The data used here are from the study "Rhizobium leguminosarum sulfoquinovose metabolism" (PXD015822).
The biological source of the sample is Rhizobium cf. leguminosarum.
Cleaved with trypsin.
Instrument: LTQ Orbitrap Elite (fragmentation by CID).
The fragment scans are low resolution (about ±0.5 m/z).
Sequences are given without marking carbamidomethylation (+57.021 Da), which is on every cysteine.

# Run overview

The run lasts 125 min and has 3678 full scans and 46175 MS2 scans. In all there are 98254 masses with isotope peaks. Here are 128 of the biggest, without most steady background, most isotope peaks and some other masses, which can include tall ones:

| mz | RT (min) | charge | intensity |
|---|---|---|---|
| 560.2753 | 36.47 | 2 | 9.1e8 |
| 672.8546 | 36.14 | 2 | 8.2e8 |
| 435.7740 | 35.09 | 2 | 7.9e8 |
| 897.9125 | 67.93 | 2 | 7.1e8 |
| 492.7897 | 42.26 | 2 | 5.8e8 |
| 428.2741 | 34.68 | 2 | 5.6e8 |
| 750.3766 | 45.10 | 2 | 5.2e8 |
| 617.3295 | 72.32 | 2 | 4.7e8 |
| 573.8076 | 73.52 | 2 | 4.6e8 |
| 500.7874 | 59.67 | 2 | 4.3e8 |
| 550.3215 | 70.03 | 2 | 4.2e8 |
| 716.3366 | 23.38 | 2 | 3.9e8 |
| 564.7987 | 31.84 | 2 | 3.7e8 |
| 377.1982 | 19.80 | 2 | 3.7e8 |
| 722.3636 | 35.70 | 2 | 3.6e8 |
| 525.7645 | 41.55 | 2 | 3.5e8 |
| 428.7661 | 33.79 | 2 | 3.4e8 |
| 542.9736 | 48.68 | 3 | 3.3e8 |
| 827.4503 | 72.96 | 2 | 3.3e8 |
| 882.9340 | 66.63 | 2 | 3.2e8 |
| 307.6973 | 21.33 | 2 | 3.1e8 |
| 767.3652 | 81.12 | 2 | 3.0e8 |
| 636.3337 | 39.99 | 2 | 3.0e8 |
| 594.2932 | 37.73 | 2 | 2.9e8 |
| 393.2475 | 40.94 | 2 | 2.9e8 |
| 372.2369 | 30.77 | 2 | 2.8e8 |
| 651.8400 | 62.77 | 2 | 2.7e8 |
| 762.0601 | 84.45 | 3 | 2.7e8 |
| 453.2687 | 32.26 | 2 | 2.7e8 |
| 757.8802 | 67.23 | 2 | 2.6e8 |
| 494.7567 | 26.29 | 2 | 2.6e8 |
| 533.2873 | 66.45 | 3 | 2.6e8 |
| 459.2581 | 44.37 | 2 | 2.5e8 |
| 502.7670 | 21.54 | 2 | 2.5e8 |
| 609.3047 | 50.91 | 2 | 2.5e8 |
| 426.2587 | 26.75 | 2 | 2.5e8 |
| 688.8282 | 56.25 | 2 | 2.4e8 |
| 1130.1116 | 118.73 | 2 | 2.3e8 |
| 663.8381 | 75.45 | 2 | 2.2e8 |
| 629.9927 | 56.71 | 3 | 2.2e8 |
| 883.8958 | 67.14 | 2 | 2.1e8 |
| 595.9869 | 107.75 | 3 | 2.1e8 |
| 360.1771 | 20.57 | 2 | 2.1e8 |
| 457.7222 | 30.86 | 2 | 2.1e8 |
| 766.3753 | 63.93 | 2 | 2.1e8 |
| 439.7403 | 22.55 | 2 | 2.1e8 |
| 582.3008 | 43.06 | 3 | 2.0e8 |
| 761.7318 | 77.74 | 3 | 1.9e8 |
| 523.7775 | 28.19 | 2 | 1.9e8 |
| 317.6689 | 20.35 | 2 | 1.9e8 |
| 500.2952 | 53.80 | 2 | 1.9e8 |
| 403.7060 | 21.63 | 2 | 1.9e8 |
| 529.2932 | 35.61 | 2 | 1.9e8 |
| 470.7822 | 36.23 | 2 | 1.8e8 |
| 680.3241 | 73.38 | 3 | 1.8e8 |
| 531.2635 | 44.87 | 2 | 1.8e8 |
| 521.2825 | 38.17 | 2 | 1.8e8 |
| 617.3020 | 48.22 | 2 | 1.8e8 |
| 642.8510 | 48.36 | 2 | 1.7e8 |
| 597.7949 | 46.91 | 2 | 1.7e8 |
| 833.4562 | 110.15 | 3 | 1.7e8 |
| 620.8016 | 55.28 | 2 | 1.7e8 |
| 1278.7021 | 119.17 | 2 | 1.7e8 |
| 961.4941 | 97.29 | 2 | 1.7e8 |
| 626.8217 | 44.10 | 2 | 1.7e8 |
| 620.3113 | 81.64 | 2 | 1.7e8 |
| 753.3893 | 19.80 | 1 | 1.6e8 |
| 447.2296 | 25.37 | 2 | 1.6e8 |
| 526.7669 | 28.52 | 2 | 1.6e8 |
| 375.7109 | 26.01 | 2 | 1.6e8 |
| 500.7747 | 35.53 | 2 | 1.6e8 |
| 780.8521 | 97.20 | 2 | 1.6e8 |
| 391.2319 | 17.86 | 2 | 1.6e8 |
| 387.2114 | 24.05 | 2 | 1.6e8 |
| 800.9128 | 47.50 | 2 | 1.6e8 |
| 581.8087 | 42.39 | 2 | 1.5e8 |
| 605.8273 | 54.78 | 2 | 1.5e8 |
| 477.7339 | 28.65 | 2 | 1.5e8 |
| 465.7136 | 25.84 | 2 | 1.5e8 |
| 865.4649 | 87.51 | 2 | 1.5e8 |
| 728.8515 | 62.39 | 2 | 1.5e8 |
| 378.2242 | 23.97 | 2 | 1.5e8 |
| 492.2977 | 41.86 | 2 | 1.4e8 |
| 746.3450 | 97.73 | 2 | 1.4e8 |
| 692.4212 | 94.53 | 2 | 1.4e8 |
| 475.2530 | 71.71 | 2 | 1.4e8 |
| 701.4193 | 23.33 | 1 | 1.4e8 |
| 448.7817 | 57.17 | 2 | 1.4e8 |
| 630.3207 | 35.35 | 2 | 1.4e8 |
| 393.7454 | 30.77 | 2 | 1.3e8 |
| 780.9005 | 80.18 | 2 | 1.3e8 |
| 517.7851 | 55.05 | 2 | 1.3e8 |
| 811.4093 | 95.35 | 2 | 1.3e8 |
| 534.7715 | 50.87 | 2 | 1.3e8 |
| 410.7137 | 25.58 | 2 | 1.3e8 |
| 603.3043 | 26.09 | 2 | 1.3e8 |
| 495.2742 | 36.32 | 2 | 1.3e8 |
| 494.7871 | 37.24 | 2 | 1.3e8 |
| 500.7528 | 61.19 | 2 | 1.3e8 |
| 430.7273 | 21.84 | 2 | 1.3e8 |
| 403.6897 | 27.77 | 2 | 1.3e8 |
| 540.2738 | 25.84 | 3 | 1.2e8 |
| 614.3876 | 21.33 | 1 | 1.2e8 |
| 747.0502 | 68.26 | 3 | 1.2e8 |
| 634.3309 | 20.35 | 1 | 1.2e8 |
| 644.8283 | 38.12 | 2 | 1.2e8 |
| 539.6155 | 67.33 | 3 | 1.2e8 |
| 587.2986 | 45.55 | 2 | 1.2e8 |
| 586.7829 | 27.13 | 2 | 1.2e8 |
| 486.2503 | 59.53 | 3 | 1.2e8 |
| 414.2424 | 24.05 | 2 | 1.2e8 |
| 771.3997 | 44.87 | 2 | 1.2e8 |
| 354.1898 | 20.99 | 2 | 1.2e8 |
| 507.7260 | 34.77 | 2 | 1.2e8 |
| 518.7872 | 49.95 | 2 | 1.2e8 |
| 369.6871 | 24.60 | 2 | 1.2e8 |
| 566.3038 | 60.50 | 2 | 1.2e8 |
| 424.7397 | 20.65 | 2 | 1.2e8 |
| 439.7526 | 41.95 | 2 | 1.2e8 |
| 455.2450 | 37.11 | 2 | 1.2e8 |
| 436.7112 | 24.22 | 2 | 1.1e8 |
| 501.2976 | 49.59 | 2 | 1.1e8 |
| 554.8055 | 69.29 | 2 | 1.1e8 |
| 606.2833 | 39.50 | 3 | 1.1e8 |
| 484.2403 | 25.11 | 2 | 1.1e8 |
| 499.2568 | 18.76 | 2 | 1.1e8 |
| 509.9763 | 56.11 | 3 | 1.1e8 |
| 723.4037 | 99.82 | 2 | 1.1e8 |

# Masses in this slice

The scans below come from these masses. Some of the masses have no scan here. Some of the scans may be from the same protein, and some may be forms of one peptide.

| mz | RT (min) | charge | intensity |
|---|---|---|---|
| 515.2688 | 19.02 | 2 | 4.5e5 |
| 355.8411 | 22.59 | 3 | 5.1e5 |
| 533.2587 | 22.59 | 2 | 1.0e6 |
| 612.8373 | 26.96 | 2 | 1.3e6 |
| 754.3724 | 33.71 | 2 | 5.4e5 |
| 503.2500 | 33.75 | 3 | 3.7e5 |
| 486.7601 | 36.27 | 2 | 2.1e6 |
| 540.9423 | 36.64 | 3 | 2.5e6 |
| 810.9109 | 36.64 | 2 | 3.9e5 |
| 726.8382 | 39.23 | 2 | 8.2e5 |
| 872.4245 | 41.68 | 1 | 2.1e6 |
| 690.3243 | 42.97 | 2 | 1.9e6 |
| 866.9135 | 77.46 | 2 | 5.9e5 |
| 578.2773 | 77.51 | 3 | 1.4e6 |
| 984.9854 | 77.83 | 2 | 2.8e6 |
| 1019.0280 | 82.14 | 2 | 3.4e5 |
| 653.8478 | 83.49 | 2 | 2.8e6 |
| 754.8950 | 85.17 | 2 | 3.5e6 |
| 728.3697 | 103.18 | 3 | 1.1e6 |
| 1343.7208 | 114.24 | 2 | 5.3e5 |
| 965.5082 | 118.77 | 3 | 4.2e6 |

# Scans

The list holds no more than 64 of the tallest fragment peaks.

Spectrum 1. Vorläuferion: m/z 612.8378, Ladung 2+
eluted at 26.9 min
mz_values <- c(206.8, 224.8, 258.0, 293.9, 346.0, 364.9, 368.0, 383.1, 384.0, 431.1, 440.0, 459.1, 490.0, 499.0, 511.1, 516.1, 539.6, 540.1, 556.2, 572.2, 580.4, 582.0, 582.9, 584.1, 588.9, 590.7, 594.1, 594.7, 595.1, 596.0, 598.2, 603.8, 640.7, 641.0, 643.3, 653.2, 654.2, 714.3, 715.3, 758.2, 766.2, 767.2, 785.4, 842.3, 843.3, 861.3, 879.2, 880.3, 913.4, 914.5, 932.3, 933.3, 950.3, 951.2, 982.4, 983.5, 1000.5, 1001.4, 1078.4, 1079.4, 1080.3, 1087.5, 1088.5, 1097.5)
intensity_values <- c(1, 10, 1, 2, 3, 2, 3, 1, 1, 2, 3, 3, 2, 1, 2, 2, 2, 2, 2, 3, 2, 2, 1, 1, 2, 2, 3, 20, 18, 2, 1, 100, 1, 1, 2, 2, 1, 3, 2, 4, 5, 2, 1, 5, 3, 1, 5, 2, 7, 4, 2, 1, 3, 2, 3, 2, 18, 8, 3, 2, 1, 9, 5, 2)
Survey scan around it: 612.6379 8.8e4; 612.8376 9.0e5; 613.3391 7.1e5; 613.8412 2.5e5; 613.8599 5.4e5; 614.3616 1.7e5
Peaks accounted for: 224.8 [b(2)], 346.0 [y(3)], 364.9 [b(4)-H2O], 440.0 [b(5)], 459.1 [y(4)], 511.1 [b(6)], 572.2 [y(5)], 582.0 [b(7)], 582.9 [b(7) 13C], 603.8 [parent-H2O(2+)], 653.2 [b(8)], 654.2 [b(8) 13C], 714.3 [y(7)], 715.3 [y(7) 13C], 766.2 [b(9)], 767.2 [b(9) 13C], 842.3 [y(9)], 843.3 [y(9) 13C], 879.2 [b(10)], 880.3 [b(10) 13C], 913.4 [y(10)], 914.5 [y(10) 13C], 950.3 [b(11)], 951.2 [b(11) 13C], 982.4 [y(11)-H2O], 983.5 [y(11)-H2O 13C], 1000.5 [y(11)], 1001.4 [y(11) 13C], 1078.4 [b(12)], 1079.4 [b(12) 13C], 1087.5 [y(12)], 1088.5 [y(12) 13C]
Proposed peptide: HSSAGAAALLAQK (prob. 99%)

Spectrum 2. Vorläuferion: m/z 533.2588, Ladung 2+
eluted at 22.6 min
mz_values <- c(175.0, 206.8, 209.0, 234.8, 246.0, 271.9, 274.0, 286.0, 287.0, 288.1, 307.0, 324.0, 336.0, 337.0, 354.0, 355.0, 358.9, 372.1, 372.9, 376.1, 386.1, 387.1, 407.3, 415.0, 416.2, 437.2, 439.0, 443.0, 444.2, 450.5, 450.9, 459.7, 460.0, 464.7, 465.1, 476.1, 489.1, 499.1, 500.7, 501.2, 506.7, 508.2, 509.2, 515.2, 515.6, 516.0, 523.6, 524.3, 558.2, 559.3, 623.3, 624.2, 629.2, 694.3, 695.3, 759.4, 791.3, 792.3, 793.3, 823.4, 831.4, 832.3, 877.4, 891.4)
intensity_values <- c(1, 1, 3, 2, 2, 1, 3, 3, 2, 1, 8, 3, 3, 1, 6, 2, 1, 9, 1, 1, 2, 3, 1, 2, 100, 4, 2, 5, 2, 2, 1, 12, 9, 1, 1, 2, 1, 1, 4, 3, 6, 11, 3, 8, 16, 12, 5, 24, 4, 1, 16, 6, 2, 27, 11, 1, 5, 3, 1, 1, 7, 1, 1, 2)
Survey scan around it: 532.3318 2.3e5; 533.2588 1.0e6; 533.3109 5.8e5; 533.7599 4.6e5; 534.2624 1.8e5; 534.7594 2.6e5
Peaks accounted for: 274.0 [y(2)], 354.0 [b(3)-H2O], 355.0 [b(3)-H2O 13C], 372.1 [b(3)], 416.2 [y(7)(2+)], 437.2 [y(3)], 443.0 [b(4)], 444.2 [b(4) 13C], 459.7 [y(8)(2+)], 508.2 [y(4)], 509.2 [y(4) 13C], 524.3 [parent-H2O(2+)], 558.2 [b(5)], 559.3 [b(5) 13C], 623.3 [y(5)], 624.2 [y(5) 13C], 694.3 [y(6)], 695.3 [y(6) 13C], 831.4 [y(7)], 832.3 [y(7) 13C]
Proposed peptide: FSHADAYVR (prob. 99%)

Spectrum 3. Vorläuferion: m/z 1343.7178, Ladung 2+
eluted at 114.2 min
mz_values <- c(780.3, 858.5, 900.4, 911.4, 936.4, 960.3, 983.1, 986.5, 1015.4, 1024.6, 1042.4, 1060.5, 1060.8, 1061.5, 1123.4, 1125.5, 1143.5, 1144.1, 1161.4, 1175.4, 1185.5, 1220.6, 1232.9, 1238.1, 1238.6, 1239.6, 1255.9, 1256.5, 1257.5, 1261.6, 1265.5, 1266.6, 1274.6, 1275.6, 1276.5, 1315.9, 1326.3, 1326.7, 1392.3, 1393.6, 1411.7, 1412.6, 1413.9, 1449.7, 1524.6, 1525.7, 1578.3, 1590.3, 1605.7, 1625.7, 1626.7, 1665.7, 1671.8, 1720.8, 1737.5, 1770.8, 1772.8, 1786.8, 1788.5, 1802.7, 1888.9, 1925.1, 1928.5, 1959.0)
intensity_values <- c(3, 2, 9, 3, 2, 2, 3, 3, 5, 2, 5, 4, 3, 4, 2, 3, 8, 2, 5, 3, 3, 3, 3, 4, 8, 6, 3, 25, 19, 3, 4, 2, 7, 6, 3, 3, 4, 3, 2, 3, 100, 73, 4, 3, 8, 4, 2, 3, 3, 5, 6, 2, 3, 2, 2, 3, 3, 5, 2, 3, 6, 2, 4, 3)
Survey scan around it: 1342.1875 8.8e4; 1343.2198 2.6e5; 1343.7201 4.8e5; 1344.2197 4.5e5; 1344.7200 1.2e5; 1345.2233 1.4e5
Peaks accounted for: none made
Proposed peptide: unidentified

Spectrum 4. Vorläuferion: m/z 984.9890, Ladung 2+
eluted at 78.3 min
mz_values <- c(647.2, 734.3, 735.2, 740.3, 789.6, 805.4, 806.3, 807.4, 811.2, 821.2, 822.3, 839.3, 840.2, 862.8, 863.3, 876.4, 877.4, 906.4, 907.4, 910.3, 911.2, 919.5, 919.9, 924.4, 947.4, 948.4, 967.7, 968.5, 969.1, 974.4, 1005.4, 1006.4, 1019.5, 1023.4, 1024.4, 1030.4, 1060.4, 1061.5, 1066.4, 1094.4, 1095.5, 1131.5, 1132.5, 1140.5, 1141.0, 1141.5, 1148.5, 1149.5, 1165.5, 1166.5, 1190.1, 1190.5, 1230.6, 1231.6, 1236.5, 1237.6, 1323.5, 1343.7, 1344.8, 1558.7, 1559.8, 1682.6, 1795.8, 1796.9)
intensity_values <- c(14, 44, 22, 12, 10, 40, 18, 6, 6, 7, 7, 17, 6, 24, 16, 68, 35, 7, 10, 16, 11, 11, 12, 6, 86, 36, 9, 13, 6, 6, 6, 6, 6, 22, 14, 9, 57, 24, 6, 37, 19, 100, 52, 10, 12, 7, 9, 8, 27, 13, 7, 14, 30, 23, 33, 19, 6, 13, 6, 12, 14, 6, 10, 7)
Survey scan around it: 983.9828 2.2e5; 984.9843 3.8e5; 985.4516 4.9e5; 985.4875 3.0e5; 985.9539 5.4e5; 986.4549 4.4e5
Peaks accounted for: none made
Proposed peptide: no reliable match

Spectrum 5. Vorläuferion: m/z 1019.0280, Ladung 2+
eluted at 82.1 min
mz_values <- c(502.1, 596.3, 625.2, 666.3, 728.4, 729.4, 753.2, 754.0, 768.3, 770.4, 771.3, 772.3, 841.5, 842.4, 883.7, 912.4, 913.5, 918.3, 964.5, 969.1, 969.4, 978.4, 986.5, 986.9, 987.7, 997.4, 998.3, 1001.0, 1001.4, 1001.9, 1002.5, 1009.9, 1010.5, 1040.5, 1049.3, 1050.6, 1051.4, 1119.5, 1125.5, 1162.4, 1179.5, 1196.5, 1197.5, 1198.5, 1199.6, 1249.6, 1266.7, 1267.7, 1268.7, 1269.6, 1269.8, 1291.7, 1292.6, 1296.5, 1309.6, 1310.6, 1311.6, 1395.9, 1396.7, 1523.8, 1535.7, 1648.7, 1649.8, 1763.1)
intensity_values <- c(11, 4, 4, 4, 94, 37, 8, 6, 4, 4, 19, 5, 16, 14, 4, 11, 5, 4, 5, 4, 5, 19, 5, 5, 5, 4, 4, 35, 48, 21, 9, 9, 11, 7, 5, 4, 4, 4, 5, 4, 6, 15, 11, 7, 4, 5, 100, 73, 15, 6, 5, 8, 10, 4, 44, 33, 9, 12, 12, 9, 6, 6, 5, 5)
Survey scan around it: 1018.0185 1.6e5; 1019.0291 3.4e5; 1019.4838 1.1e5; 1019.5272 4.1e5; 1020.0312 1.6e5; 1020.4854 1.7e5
Peaks accounted for: 625.2 [b(6)-NH3], 728.4 [y(6)], 729.4 [y(6) 13C], 753.2 [b(7)-H2O or y(13)-H2O(2+)], 771.3 [b(7)], 772.3 [b(7) 13C], 841.5 [y(7)], 912.4 [y(8)], 913.5 [y(8) 13C], 969.4 [a(9)], 997.4 [b(9)], 1009.9 [parent-H2O(2+)], 1040.5 [y(9)], 1125.5 [b(10)], 1179.5 [b(11)-NH3], 1196.5 [b(11)], 1197.5 [b(11) 13C], 1249.6 [y(11)-NH3], 1266.7 [y(11)], 1267.7 [y(11) 13C], 1291.7 [b(12)-H2O], 1292.6 [b(12)-NH3], 1309.6 [b(12)], 1310.6 [b(12) 13C], 1395.9 [y(12)], 1396.7 [y(12) 13C], 1523.8 [y(13)], 1535.7 [b(14)], 1648.7 [b(15)], 1649.8 [b(15) 13C]
Proposed peptide: IGVDEQEPEQALPELITR (prob. 99%)

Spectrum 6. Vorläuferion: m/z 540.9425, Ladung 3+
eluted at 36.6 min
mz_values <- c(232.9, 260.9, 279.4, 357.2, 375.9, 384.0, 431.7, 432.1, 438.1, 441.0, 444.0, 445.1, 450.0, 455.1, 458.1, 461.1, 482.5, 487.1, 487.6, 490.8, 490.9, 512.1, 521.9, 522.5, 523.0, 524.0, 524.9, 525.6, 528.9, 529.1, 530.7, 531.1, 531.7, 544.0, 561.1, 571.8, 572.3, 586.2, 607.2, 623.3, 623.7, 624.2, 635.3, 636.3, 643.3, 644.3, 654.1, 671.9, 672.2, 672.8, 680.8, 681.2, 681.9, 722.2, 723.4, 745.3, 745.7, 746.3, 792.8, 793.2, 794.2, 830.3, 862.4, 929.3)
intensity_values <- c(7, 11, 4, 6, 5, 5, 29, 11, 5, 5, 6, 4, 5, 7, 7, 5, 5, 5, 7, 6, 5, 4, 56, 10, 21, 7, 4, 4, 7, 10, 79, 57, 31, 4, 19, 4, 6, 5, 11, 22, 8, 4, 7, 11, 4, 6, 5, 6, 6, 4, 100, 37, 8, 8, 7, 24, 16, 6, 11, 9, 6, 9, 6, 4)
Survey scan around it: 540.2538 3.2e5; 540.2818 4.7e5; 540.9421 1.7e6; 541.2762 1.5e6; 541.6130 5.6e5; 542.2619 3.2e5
Peaks accounted for: 260.9 [b(2)], 431.7 [y(8)(2+)], 482.5 [y(9)(2+)], 521.9 [y(10)-H2O(2+)], 530.7 [y(10)(2+)], 561.1 [b(5)], 680.8 [y(13)(2+)], 745.3 [y(14)(2+)], 862.4 [y(8)]
Proposed peptide: MEDGQPTPGHLVIAR (prob. 99%)

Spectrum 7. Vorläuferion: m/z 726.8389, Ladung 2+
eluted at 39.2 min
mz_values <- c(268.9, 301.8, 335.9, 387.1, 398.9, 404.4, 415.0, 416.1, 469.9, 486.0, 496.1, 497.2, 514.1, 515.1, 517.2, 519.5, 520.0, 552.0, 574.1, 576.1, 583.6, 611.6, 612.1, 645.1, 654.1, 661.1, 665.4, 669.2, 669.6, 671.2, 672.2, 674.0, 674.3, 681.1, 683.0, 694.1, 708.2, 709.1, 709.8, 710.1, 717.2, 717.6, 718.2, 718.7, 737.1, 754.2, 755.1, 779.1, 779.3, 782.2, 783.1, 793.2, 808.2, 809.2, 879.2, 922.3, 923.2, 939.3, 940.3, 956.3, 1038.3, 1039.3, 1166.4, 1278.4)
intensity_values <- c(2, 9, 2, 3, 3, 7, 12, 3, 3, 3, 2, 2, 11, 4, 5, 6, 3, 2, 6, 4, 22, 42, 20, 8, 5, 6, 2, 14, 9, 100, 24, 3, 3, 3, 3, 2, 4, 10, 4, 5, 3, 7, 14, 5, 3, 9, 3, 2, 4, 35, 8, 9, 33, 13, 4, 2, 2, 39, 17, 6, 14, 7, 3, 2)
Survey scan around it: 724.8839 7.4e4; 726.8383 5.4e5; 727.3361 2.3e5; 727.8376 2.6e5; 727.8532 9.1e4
Peaks accounted for: 301.8 [b(3)], 387.1 [a(4)], 415.0 [b(4)], 416.1 [b(4) 13C], 486.0 [a(5)], 496.1 [b(5)-H2O], 514.1 [b(5)], 515.1 [b(5) 13C], 517.2 [y(4)], 574.1 [y(5)], 576.1 [y(10)(2+)], 611.6 [y(11)(2+)], 645.1 [b(6)], 654.1 [y(6)-NH3], 669.2 [y(12)(2+)], 671.2 [y(6)], 672.2 [y(6) 13C], 754.2 [a(7)], 782.2 [b(7)], 783.1 [b(7) 13C], 808.2 [y(7)], 809.2 [y(7) 13C], 879.2 [b(8)], 922.3 [y(8)-NH3], 939.3 [y(8)], 940.3 [y(8) 13C], 1038.3 [y(9)], 1039.3 [y(9) 13C], 1278.4 [b(12)]
Proposed peptide: DDALVMHPGPMNR (prob. 99%)

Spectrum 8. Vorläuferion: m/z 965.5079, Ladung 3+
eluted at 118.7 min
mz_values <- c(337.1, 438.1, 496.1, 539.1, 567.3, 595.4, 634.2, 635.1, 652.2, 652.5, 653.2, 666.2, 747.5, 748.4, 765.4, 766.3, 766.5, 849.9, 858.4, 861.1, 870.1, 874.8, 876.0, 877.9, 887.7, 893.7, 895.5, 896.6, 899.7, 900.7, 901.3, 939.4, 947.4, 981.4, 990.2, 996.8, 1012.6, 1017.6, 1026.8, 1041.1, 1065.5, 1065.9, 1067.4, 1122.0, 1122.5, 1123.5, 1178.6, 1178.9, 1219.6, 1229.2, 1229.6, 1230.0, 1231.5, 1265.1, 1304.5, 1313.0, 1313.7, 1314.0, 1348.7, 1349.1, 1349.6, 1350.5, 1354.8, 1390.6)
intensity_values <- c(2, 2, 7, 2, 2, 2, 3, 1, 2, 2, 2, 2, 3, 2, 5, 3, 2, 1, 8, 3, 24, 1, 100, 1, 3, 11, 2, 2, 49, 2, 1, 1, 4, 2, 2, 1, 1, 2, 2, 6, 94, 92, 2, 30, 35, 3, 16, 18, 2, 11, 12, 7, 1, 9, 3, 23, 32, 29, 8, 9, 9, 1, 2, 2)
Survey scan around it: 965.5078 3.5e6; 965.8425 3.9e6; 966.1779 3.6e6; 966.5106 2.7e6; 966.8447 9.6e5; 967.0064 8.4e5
Peaks accounted for: 634.2 [b(7)-H2O], 635.1 [b(7)-H2O 13C], 747.5 [b(8)-H2O], 748.4 [b(8)-H2O 13C], 765.4 [b(8)], 766.3 [b(8) 13C], 876.0 [y(25)(3+)], 893.7 [y(26)-H2O(3+)], 899.7 [y(26)(3+)], 1065.5 [y(20)(2+)], 1122.5 [y(21)(2+)], 1178.9 [y(22)(2+)], 1229.6 [y(23)(2+)], 1265.1 [y(24)(2+)], 1313.7 [y(25)(2+)], 1349.1 [y(26)(2+)]
Proposed peptide: VVAPATLLPAGIAEMGVEVFHSMQEGLK (prob. 90%)

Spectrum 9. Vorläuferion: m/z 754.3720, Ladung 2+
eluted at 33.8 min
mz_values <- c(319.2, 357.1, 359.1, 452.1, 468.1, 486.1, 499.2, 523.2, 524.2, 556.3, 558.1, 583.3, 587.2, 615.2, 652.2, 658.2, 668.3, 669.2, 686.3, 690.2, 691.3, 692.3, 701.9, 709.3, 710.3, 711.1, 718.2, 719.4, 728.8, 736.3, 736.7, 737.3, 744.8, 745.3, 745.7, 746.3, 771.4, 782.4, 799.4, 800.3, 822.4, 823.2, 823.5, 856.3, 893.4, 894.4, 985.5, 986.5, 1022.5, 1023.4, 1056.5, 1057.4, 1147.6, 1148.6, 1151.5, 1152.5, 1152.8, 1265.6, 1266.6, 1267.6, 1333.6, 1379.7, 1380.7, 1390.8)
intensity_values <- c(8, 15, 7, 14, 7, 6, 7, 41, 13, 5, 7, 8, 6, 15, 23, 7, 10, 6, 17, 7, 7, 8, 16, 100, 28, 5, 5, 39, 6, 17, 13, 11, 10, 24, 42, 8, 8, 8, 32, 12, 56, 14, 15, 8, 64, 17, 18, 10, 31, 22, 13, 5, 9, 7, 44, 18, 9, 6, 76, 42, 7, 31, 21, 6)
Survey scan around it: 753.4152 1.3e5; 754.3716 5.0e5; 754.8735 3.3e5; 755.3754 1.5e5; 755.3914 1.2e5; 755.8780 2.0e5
Peaks accounted for: 357.1 [b(3)], 452.1 [y(3)], 468.1 [b(4)-H2O], 486.1 [b(4)], 523.2 [y(4)], 524.2 [y(4) 13C], 587.2 [a(5)], 615.2 [b(5)], 652.2 [y(5)], 668.3 [b(6)-H2O], 686.3 [b(6)], 690.2 [y(12)(2+)], 691.3 [y(6)-H2O], 692.3 [y(6)-NH3], 709.3 [y(6)], 710.3 [y(6) 13C], 745.7 [parent-H2O(2+)], 771.4 [a(7)], 782.4 [b(7)-NH3], 799.4 [b(7)], 800.3 [b(7) 13C], 822.4 [y(7)], 823.2 [y(7) 13C], 856.3 [b(8)], 893.4 [y(8)], 894.4 [y(8) 13C], 985.5 [b(9)], 986.5 [b(9) 13C], 1022.5 [y(9)], 1023.4 [y(9) 13C], 1056.5 [b(10)], 1057.4 [b(10) 13C], 1151.5 [y(10)], 1152.5 [y(10) 13C], 1266.6 [y(11)], 1267.6 [y(11) 13C], 1333.6 [b(12)], 1379.7 [y(12)], 1380.7 [y(12) 13C]
Proposed peptide: KIDEEALGEAYNR (prob. 99%)

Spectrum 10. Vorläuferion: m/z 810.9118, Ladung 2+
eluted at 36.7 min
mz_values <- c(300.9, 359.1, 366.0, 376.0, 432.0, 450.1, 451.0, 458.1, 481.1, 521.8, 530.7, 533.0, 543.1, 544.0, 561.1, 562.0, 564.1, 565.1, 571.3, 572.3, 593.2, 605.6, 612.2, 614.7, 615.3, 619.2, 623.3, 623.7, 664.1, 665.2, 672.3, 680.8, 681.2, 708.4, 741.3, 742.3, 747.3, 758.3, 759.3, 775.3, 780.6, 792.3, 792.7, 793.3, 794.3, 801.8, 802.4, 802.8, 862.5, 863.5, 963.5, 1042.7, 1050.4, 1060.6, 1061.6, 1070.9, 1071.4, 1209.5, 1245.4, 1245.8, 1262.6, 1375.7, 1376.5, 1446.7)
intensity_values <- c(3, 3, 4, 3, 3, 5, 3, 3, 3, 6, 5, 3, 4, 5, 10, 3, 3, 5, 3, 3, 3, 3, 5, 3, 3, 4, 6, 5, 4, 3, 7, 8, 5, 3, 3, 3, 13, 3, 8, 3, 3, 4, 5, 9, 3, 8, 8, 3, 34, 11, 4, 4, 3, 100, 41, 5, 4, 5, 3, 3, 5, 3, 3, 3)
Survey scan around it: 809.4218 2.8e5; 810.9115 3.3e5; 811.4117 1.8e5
Same neutral mass as scan 6, at another charge and at about the same time. Recurring here: scan 6's b(5), y(8), y(10)(2+) and y(13)(2+).
Peaks accounted for: 376.0 [b(3)], 458.1 [y(4)], 530.7 [y(10)(2+)], 543.1 [b(5)-H2O], 561.1 [b(5)], 562.0 [b(5) 13C], 571.3 [y(5)], 680.8 [y(13)(2+)], 708.4 [y(6)], 741.3 [b(7)-H2O], 759.3 [b(7)], 862.5 [y(8)], 863.5 [y(8) 13C], 963.5 [y(9)], 1050.4 [b(10)], 1060.6 [y(10)], 1061.6 [y(10) 13C], 1245.8 [y(12)], 1262.6 [b(12)], 1375.7 [b(13)], 1376.5 [b(13) 13C], 1446.7 [b(14)]
Proposed peptide: MEDGQPTPGHLVIAR (prob. 99%)

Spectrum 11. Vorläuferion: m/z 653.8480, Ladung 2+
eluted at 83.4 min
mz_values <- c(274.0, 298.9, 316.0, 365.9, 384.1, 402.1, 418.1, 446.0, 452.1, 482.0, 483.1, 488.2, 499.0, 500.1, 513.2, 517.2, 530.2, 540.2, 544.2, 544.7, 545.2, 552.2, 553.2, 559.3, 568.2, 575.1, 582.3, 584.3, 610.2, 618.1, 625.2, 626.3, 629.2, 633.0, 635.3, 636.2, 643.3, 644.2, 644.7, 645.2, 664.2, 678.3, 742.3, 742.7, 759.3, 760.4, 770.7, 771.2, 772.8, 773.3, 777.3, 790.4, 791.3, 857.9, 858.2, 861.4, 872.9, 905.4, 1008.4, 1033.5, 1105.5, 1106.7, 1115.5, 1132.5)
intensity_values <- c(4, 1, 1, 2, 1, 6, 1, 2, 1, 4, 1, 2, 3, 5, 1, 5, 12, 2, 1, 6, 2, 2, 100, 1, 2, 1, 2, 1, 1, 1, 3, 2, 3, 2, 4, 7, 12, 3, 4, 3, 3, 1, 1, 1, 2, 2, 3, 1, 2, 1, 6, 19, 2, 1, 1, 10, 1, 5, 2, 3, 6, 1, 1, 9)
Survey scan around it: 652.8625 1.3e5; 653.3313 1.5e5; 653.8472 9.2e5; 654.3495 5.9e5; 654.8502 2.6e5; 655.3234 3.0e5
Peaks accounted for: 274.0 [y(2)], 402.1 [y(3)], 499.0 [b(5)-H2O], 500.1 [b(5)-NH3], 517.2 [b(5)], 530.2 [y(4)], 553.2 [y(9)(2+)], 636.2 [a(6)], 643.3 [y(5)], 644.2 [y(5) 13C], 664.2 [b(6)], 759.3 [b(7)-H2O], 760.4 [b(7)-NH3], 777.3 [b(7)], 790.4 [y(6)], 791.3 [y(6) 13C], 861.4 [y(7)], 905.4 [b(8)], 1008.4 [y(8)], 1033.5 [b(9)], 1105.5 [y(9)], 1106.7 [y(9) 13C], 1132.5 [b(10)]
Proposed peptide: SNPFAFLQQVR (prob. 99%)

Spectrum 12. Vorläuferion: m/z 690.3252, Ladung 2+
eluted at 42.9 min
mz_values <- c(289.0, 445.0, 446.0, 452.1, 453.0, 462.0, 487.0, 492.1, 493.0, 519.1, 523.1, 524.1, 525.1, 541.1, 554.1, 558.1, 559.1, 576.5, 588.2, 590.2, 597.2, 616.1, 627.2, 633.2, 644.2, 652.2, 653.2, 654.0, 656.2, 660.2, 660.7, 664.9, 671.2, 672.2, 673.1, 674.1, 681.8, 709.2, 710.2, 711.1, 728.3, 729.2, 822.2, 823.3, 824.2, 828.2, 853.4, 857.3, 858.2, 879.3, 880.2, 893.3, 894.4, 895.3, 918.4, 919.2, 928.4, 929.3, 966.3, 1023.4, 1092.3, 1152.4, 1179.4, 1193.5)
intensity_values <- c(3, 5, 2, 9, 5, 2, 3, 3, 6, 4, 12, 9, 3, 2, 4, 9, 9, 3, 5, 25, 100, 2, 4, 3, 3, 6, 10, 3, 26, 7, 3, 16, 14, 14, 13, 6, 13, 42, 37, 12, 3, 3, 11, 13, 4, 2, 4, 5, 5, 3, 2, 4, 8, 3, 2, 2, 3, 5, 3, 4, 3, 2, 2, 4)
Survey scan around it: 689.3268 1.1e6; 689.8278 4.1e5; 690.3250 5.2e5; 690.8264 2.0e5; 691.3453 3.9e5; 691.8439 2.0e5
Against scan 9, the neutral mass is about 128.09 Da lighter. The peaks in common include that scan's y(3), y(4), y(5), y(6), y(7) and y(8). Moved by the same mass: scan 9's b(5) to 487.0 (b(4) here), b(6) to 558.1 (b(5) here), b(7) to 671.2 (b(6) here), b(8) to 728.3 (b(7) here), b(9) to 857.3 (b(8) here).
Peaks accounted for: 289.0 [y(2)], 452.1 [y(3)], 487.0 [b(4)], 523.1 [y(4)], 558.1 [b(5)], 652.2 [y(5)], 653.2 [b(6)-H2O], 654.0 [b(6)-H2O 13C], 671.2 [b(6)], 709.2 [y(6)], 728.3 [b(7)], 822.2 [y(7)], 857.3 [b(8)], 893.3 [y(8)], 928.4 [b(9)]
Proposed peptide: IDEEALGEAYNR (prob. 99%)

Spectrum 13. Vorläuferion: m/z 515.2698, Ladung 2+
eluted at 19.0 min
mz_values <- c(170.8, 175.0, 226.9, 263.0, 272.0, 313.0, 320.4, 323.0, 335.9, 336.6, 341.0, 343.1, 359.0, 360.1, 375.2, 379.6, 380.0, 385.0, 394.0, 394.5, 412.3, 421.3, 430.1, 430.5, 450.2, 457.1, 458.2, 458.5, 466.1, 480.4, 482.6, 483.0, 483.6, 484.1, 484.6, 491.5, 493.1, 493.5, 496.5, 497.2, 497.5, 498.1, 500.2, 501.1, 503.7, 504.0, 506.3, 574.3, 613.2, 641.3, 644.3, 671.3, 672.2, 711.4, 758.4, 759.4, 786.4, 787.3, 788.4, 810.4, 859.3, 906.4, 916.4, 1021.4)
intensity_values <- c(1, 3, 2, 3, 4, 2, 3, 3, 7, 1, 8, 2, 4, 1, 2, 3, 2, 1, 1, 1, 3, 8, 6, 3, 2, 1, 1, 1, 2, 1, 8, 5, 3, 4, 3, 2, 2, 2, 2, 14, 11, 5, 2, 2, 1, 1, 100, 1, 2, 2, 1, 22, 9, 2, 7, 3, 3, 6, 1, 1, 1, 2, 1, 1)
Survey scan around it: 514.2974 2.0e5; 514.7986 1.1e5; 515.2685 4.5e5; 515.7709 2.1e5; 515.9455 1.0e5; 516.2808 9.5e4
Peaks accounted for: none made
Proposed peptide: not identified

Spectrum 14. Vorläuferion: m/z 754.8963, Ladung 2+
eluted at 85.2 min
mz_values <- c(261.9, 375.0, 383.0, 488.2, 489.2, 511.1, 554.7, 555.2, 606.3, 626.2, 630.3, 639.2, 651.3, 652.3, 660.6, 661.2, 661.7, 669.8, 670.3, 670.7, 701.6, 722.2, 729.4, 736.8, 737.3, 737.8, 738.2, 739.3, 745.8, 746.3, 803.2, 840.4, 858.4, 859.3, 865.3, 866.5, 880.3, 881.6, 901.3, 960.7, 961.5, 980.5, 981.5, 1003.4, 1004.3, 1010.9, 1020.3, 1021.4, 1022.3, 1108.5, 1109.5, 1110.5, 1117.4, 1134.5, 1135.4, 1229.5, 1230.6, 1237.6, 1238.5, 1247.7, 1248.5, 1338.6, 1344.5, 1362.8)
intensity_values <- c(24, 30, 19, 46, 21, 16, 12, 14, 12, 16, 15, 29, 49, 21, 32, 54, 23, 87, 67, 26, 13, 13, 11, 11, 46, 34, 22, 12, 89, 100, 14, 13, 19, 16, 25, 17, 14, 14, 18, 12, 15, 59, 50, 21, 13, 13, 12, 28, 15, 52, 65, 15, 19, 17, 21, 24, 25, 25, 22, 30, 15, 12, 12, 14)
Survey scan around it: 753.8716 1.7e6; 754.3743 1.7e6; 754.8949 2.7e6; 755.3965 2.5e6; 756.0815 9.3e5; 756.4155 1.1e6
Peaks accounted for: 261.9 [y(2)], 375.0 [y(3)], 383.0 [b(4)-H2O], 488.2 [y(4)], 511.1 [b(5)-H2O], 554.7 [y(9)(2+)], 626.2 [b(6)-H2O], 651.3 [y(5)], 652.3 [y(5) 13C], 669.8 [y(11)(2+)], 746.3 [parent-H2O(2+)], 840.4 [b(8)-H2O], 858.4 [b(8)], 865.3 [y(7)], 866.5 [y(7) 13C], 980.5 [y(8)], 1003.4 [b(9)-H2O], 1021.4 [b(9)], 1022.3 [b(9) 13C], 1108.5 [y(9)], 1117.4 [b(10)-NH3], 1134.5 [b(10)], 1229.5 [b(11)-H2O], 1230.6 [b(11)-NH3], 1237.6 [y(10)], 1238.5 [y(10) 13C], 1247.7 [b(11)], 1248.5 [b(11) 13C], 1338.6 [y(11)], 1344.5 [b(12)-H2O], 1362.8 [b(12)]
Proposed peptide: GLTEQDITYLLDK (prob. 99%)

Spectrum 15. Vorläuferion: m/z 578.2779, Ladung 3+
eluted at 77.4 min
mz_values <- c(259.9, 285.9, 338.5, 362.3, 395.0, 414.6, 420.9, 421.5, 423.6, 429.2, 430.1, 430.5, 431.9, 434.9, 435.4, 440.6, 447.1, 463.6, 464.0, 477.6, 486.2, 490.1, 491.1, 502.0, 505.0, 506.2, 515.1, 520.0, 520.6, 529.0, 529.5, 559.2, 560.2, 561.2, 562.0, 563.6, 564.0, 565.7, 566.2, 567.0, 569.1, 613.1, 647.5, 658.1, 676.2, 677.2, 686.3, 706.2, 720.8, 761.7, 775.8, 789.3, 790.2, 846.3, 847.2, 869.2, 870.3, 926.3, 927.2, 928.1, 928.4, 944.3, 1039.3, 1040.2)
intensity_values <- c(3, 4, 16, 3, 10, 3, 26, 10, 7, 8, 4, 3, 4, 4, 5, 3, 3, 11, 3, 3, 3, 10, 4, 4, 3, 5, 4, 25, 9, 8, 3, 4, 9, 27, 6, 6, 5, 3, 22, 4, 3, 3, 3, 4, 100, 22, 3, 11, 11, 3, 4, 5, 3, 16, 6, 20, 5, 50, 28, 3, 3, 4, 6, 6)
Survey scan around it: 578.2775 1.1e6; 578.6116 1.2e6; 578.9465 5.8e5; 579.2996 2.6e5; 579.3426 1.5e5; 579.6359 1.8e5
Peaks accounted for: 259.9 [y(2)], 338.5 [y(6)(2+)], 395.0 [y(7)(2+)], 423.6 [y(8)(2+)], 463.6 [b(7)-H2O(2+)], 490.1 [y(4)], 491.1 [y(4) 13C], 529.0 [b(8)(2+)], 559.2 [b(4)-H2O], 561.2 [y(5)], 562.0 [y(5) 13C], 676.2 [y(6)], 677.2 [y(6) 13C], 706.2 [b(5)-H2O], 720.8 [y(12)(2+)], 789.3 [y(7)], 790.2 [y(7) 13C], 846.3 [y(8)], 847.2 [y(8) 13C], 869.2 [b(6)-H2O], 870.3 [b(6)-H2O 13C], 926.3 [b(7)-H2O], 927.2 [b(7)-H2O 13C], 944.3 [b(7)]
Proposed peptide: EYFHFYGLDAETLK (prob. 99%)

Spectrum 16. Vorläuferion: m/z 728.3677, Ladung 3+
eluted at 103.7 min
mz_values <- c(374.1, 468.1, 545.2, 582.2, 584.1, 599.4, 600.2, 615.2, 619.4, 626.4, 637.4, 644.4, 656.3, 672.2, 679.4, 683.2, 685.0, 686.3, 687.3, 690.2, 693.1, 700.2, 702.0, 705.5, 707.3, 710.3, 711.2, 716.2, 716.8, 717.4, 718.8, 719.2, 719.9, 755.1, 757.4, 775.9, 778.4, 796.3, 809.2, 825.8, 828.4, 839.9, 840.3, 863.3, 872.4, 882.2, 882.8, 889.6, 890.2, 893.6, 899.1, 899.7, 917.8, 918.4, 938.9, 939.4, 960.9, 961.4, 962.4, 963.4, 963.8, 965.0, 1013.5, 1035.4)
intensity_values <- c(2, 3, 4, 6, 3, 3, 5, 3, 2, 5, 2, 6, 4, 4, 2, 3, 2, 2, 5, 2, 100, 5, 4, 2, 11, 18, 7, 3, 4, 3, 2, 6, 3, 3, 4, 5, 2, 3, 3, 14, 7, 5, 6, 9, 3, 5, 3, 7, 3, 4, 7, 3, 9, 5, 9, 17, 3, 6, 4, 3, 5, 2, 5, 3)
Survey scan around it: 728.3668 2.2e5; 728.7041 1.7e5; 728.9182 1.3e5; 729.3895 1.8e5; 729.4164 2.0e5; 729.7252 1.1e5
Peaks accounted for: none made
Proposed peptide: unknown

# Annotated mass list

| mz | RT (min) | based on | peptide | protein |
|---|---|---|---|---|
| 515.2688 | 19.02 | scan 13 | unknown | - |
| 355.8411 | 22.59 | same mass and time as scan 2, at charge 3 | FSHADAYVR | Methyltransferase domain-containing protein (A0A7Y2R9K2) |
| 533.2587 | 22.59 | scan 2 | FSHADAYVR | Methyltransferase domain-containing protein (A0A7Y2R9K2) |
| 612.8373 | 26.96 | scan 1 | HSSAGAAALLAQK | pyrB |
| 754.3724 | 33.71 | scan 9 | KIDEEALGEAYNR | Methyltransferase domain-containing protein (A0A7Y2R9K2) |
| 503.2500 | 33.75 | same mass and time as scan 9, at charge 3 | KIDEEALGEAYNR | Methyltransferase domain-containing protein (A0A7Y2R9K2) |
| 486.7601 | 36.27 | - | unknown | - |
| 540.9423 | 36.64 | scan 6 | MEDGQPTPGHLVIAR | Methyltransferase domain-containing protein (A0A7Y2R9K2) |
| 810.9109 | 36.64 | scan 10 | MEDGQPTPGHLVIAR | Methyltransferase domain-containing protein (A0A7Y2R9K2) |
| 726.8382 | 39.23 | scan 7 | DDALVMHPGPMNR | pyrB |
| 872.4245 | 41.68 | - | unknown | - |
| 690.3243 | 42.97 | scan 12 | IDEEALGEAYNR | Methyltransferase domain-containing protein (A0A7Y2R9K2) |
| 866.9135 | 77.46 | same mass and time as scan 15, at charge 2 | EYFHFYGLDAETLK | pyrB |
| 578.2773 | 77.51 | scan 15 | EYFHFYGLDAETLK | pyrB |
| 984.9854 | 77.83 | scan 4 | unknown | - |
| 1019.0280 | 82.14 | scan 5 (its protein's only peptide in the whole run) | IGVDEQEPEQALPELITR | dusA (rests on one peptide) |
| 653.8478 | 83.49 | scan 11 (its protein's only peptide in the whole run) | SNPFAFLQQVR | secE (rests on one peptide) |
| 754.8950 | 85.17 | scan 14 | GLTEQDITYLLDK | pyrB |
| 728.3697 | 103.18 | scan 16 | unknown | - |
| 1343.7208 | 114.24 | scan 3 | unknown | - |
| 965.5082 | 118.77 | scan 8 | VVAPATLLPAGIAEMGVEVFHSMQEGLK | pyrB |

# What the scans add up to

- Scans 1, 7, 8, 14 and 15: 5 peptides of Aspartate carbamoyltransferase (pyrB, A0A7Y2R2H5, Rhizobium laguerreae). These scans cover residues 14-26, 110-122, 188-215, 240-253 and 257-269 of its 318 residues.
- Scans 2, 6, 9, 10 and 12: 4 peptides of Methyltransferase domain-containing protein (HLI17_25920, A0A7Y2R9K2, Rhizobium laguerreae). These scans cover residues 4-16, 227-235 and 255-269 of its 272 residues.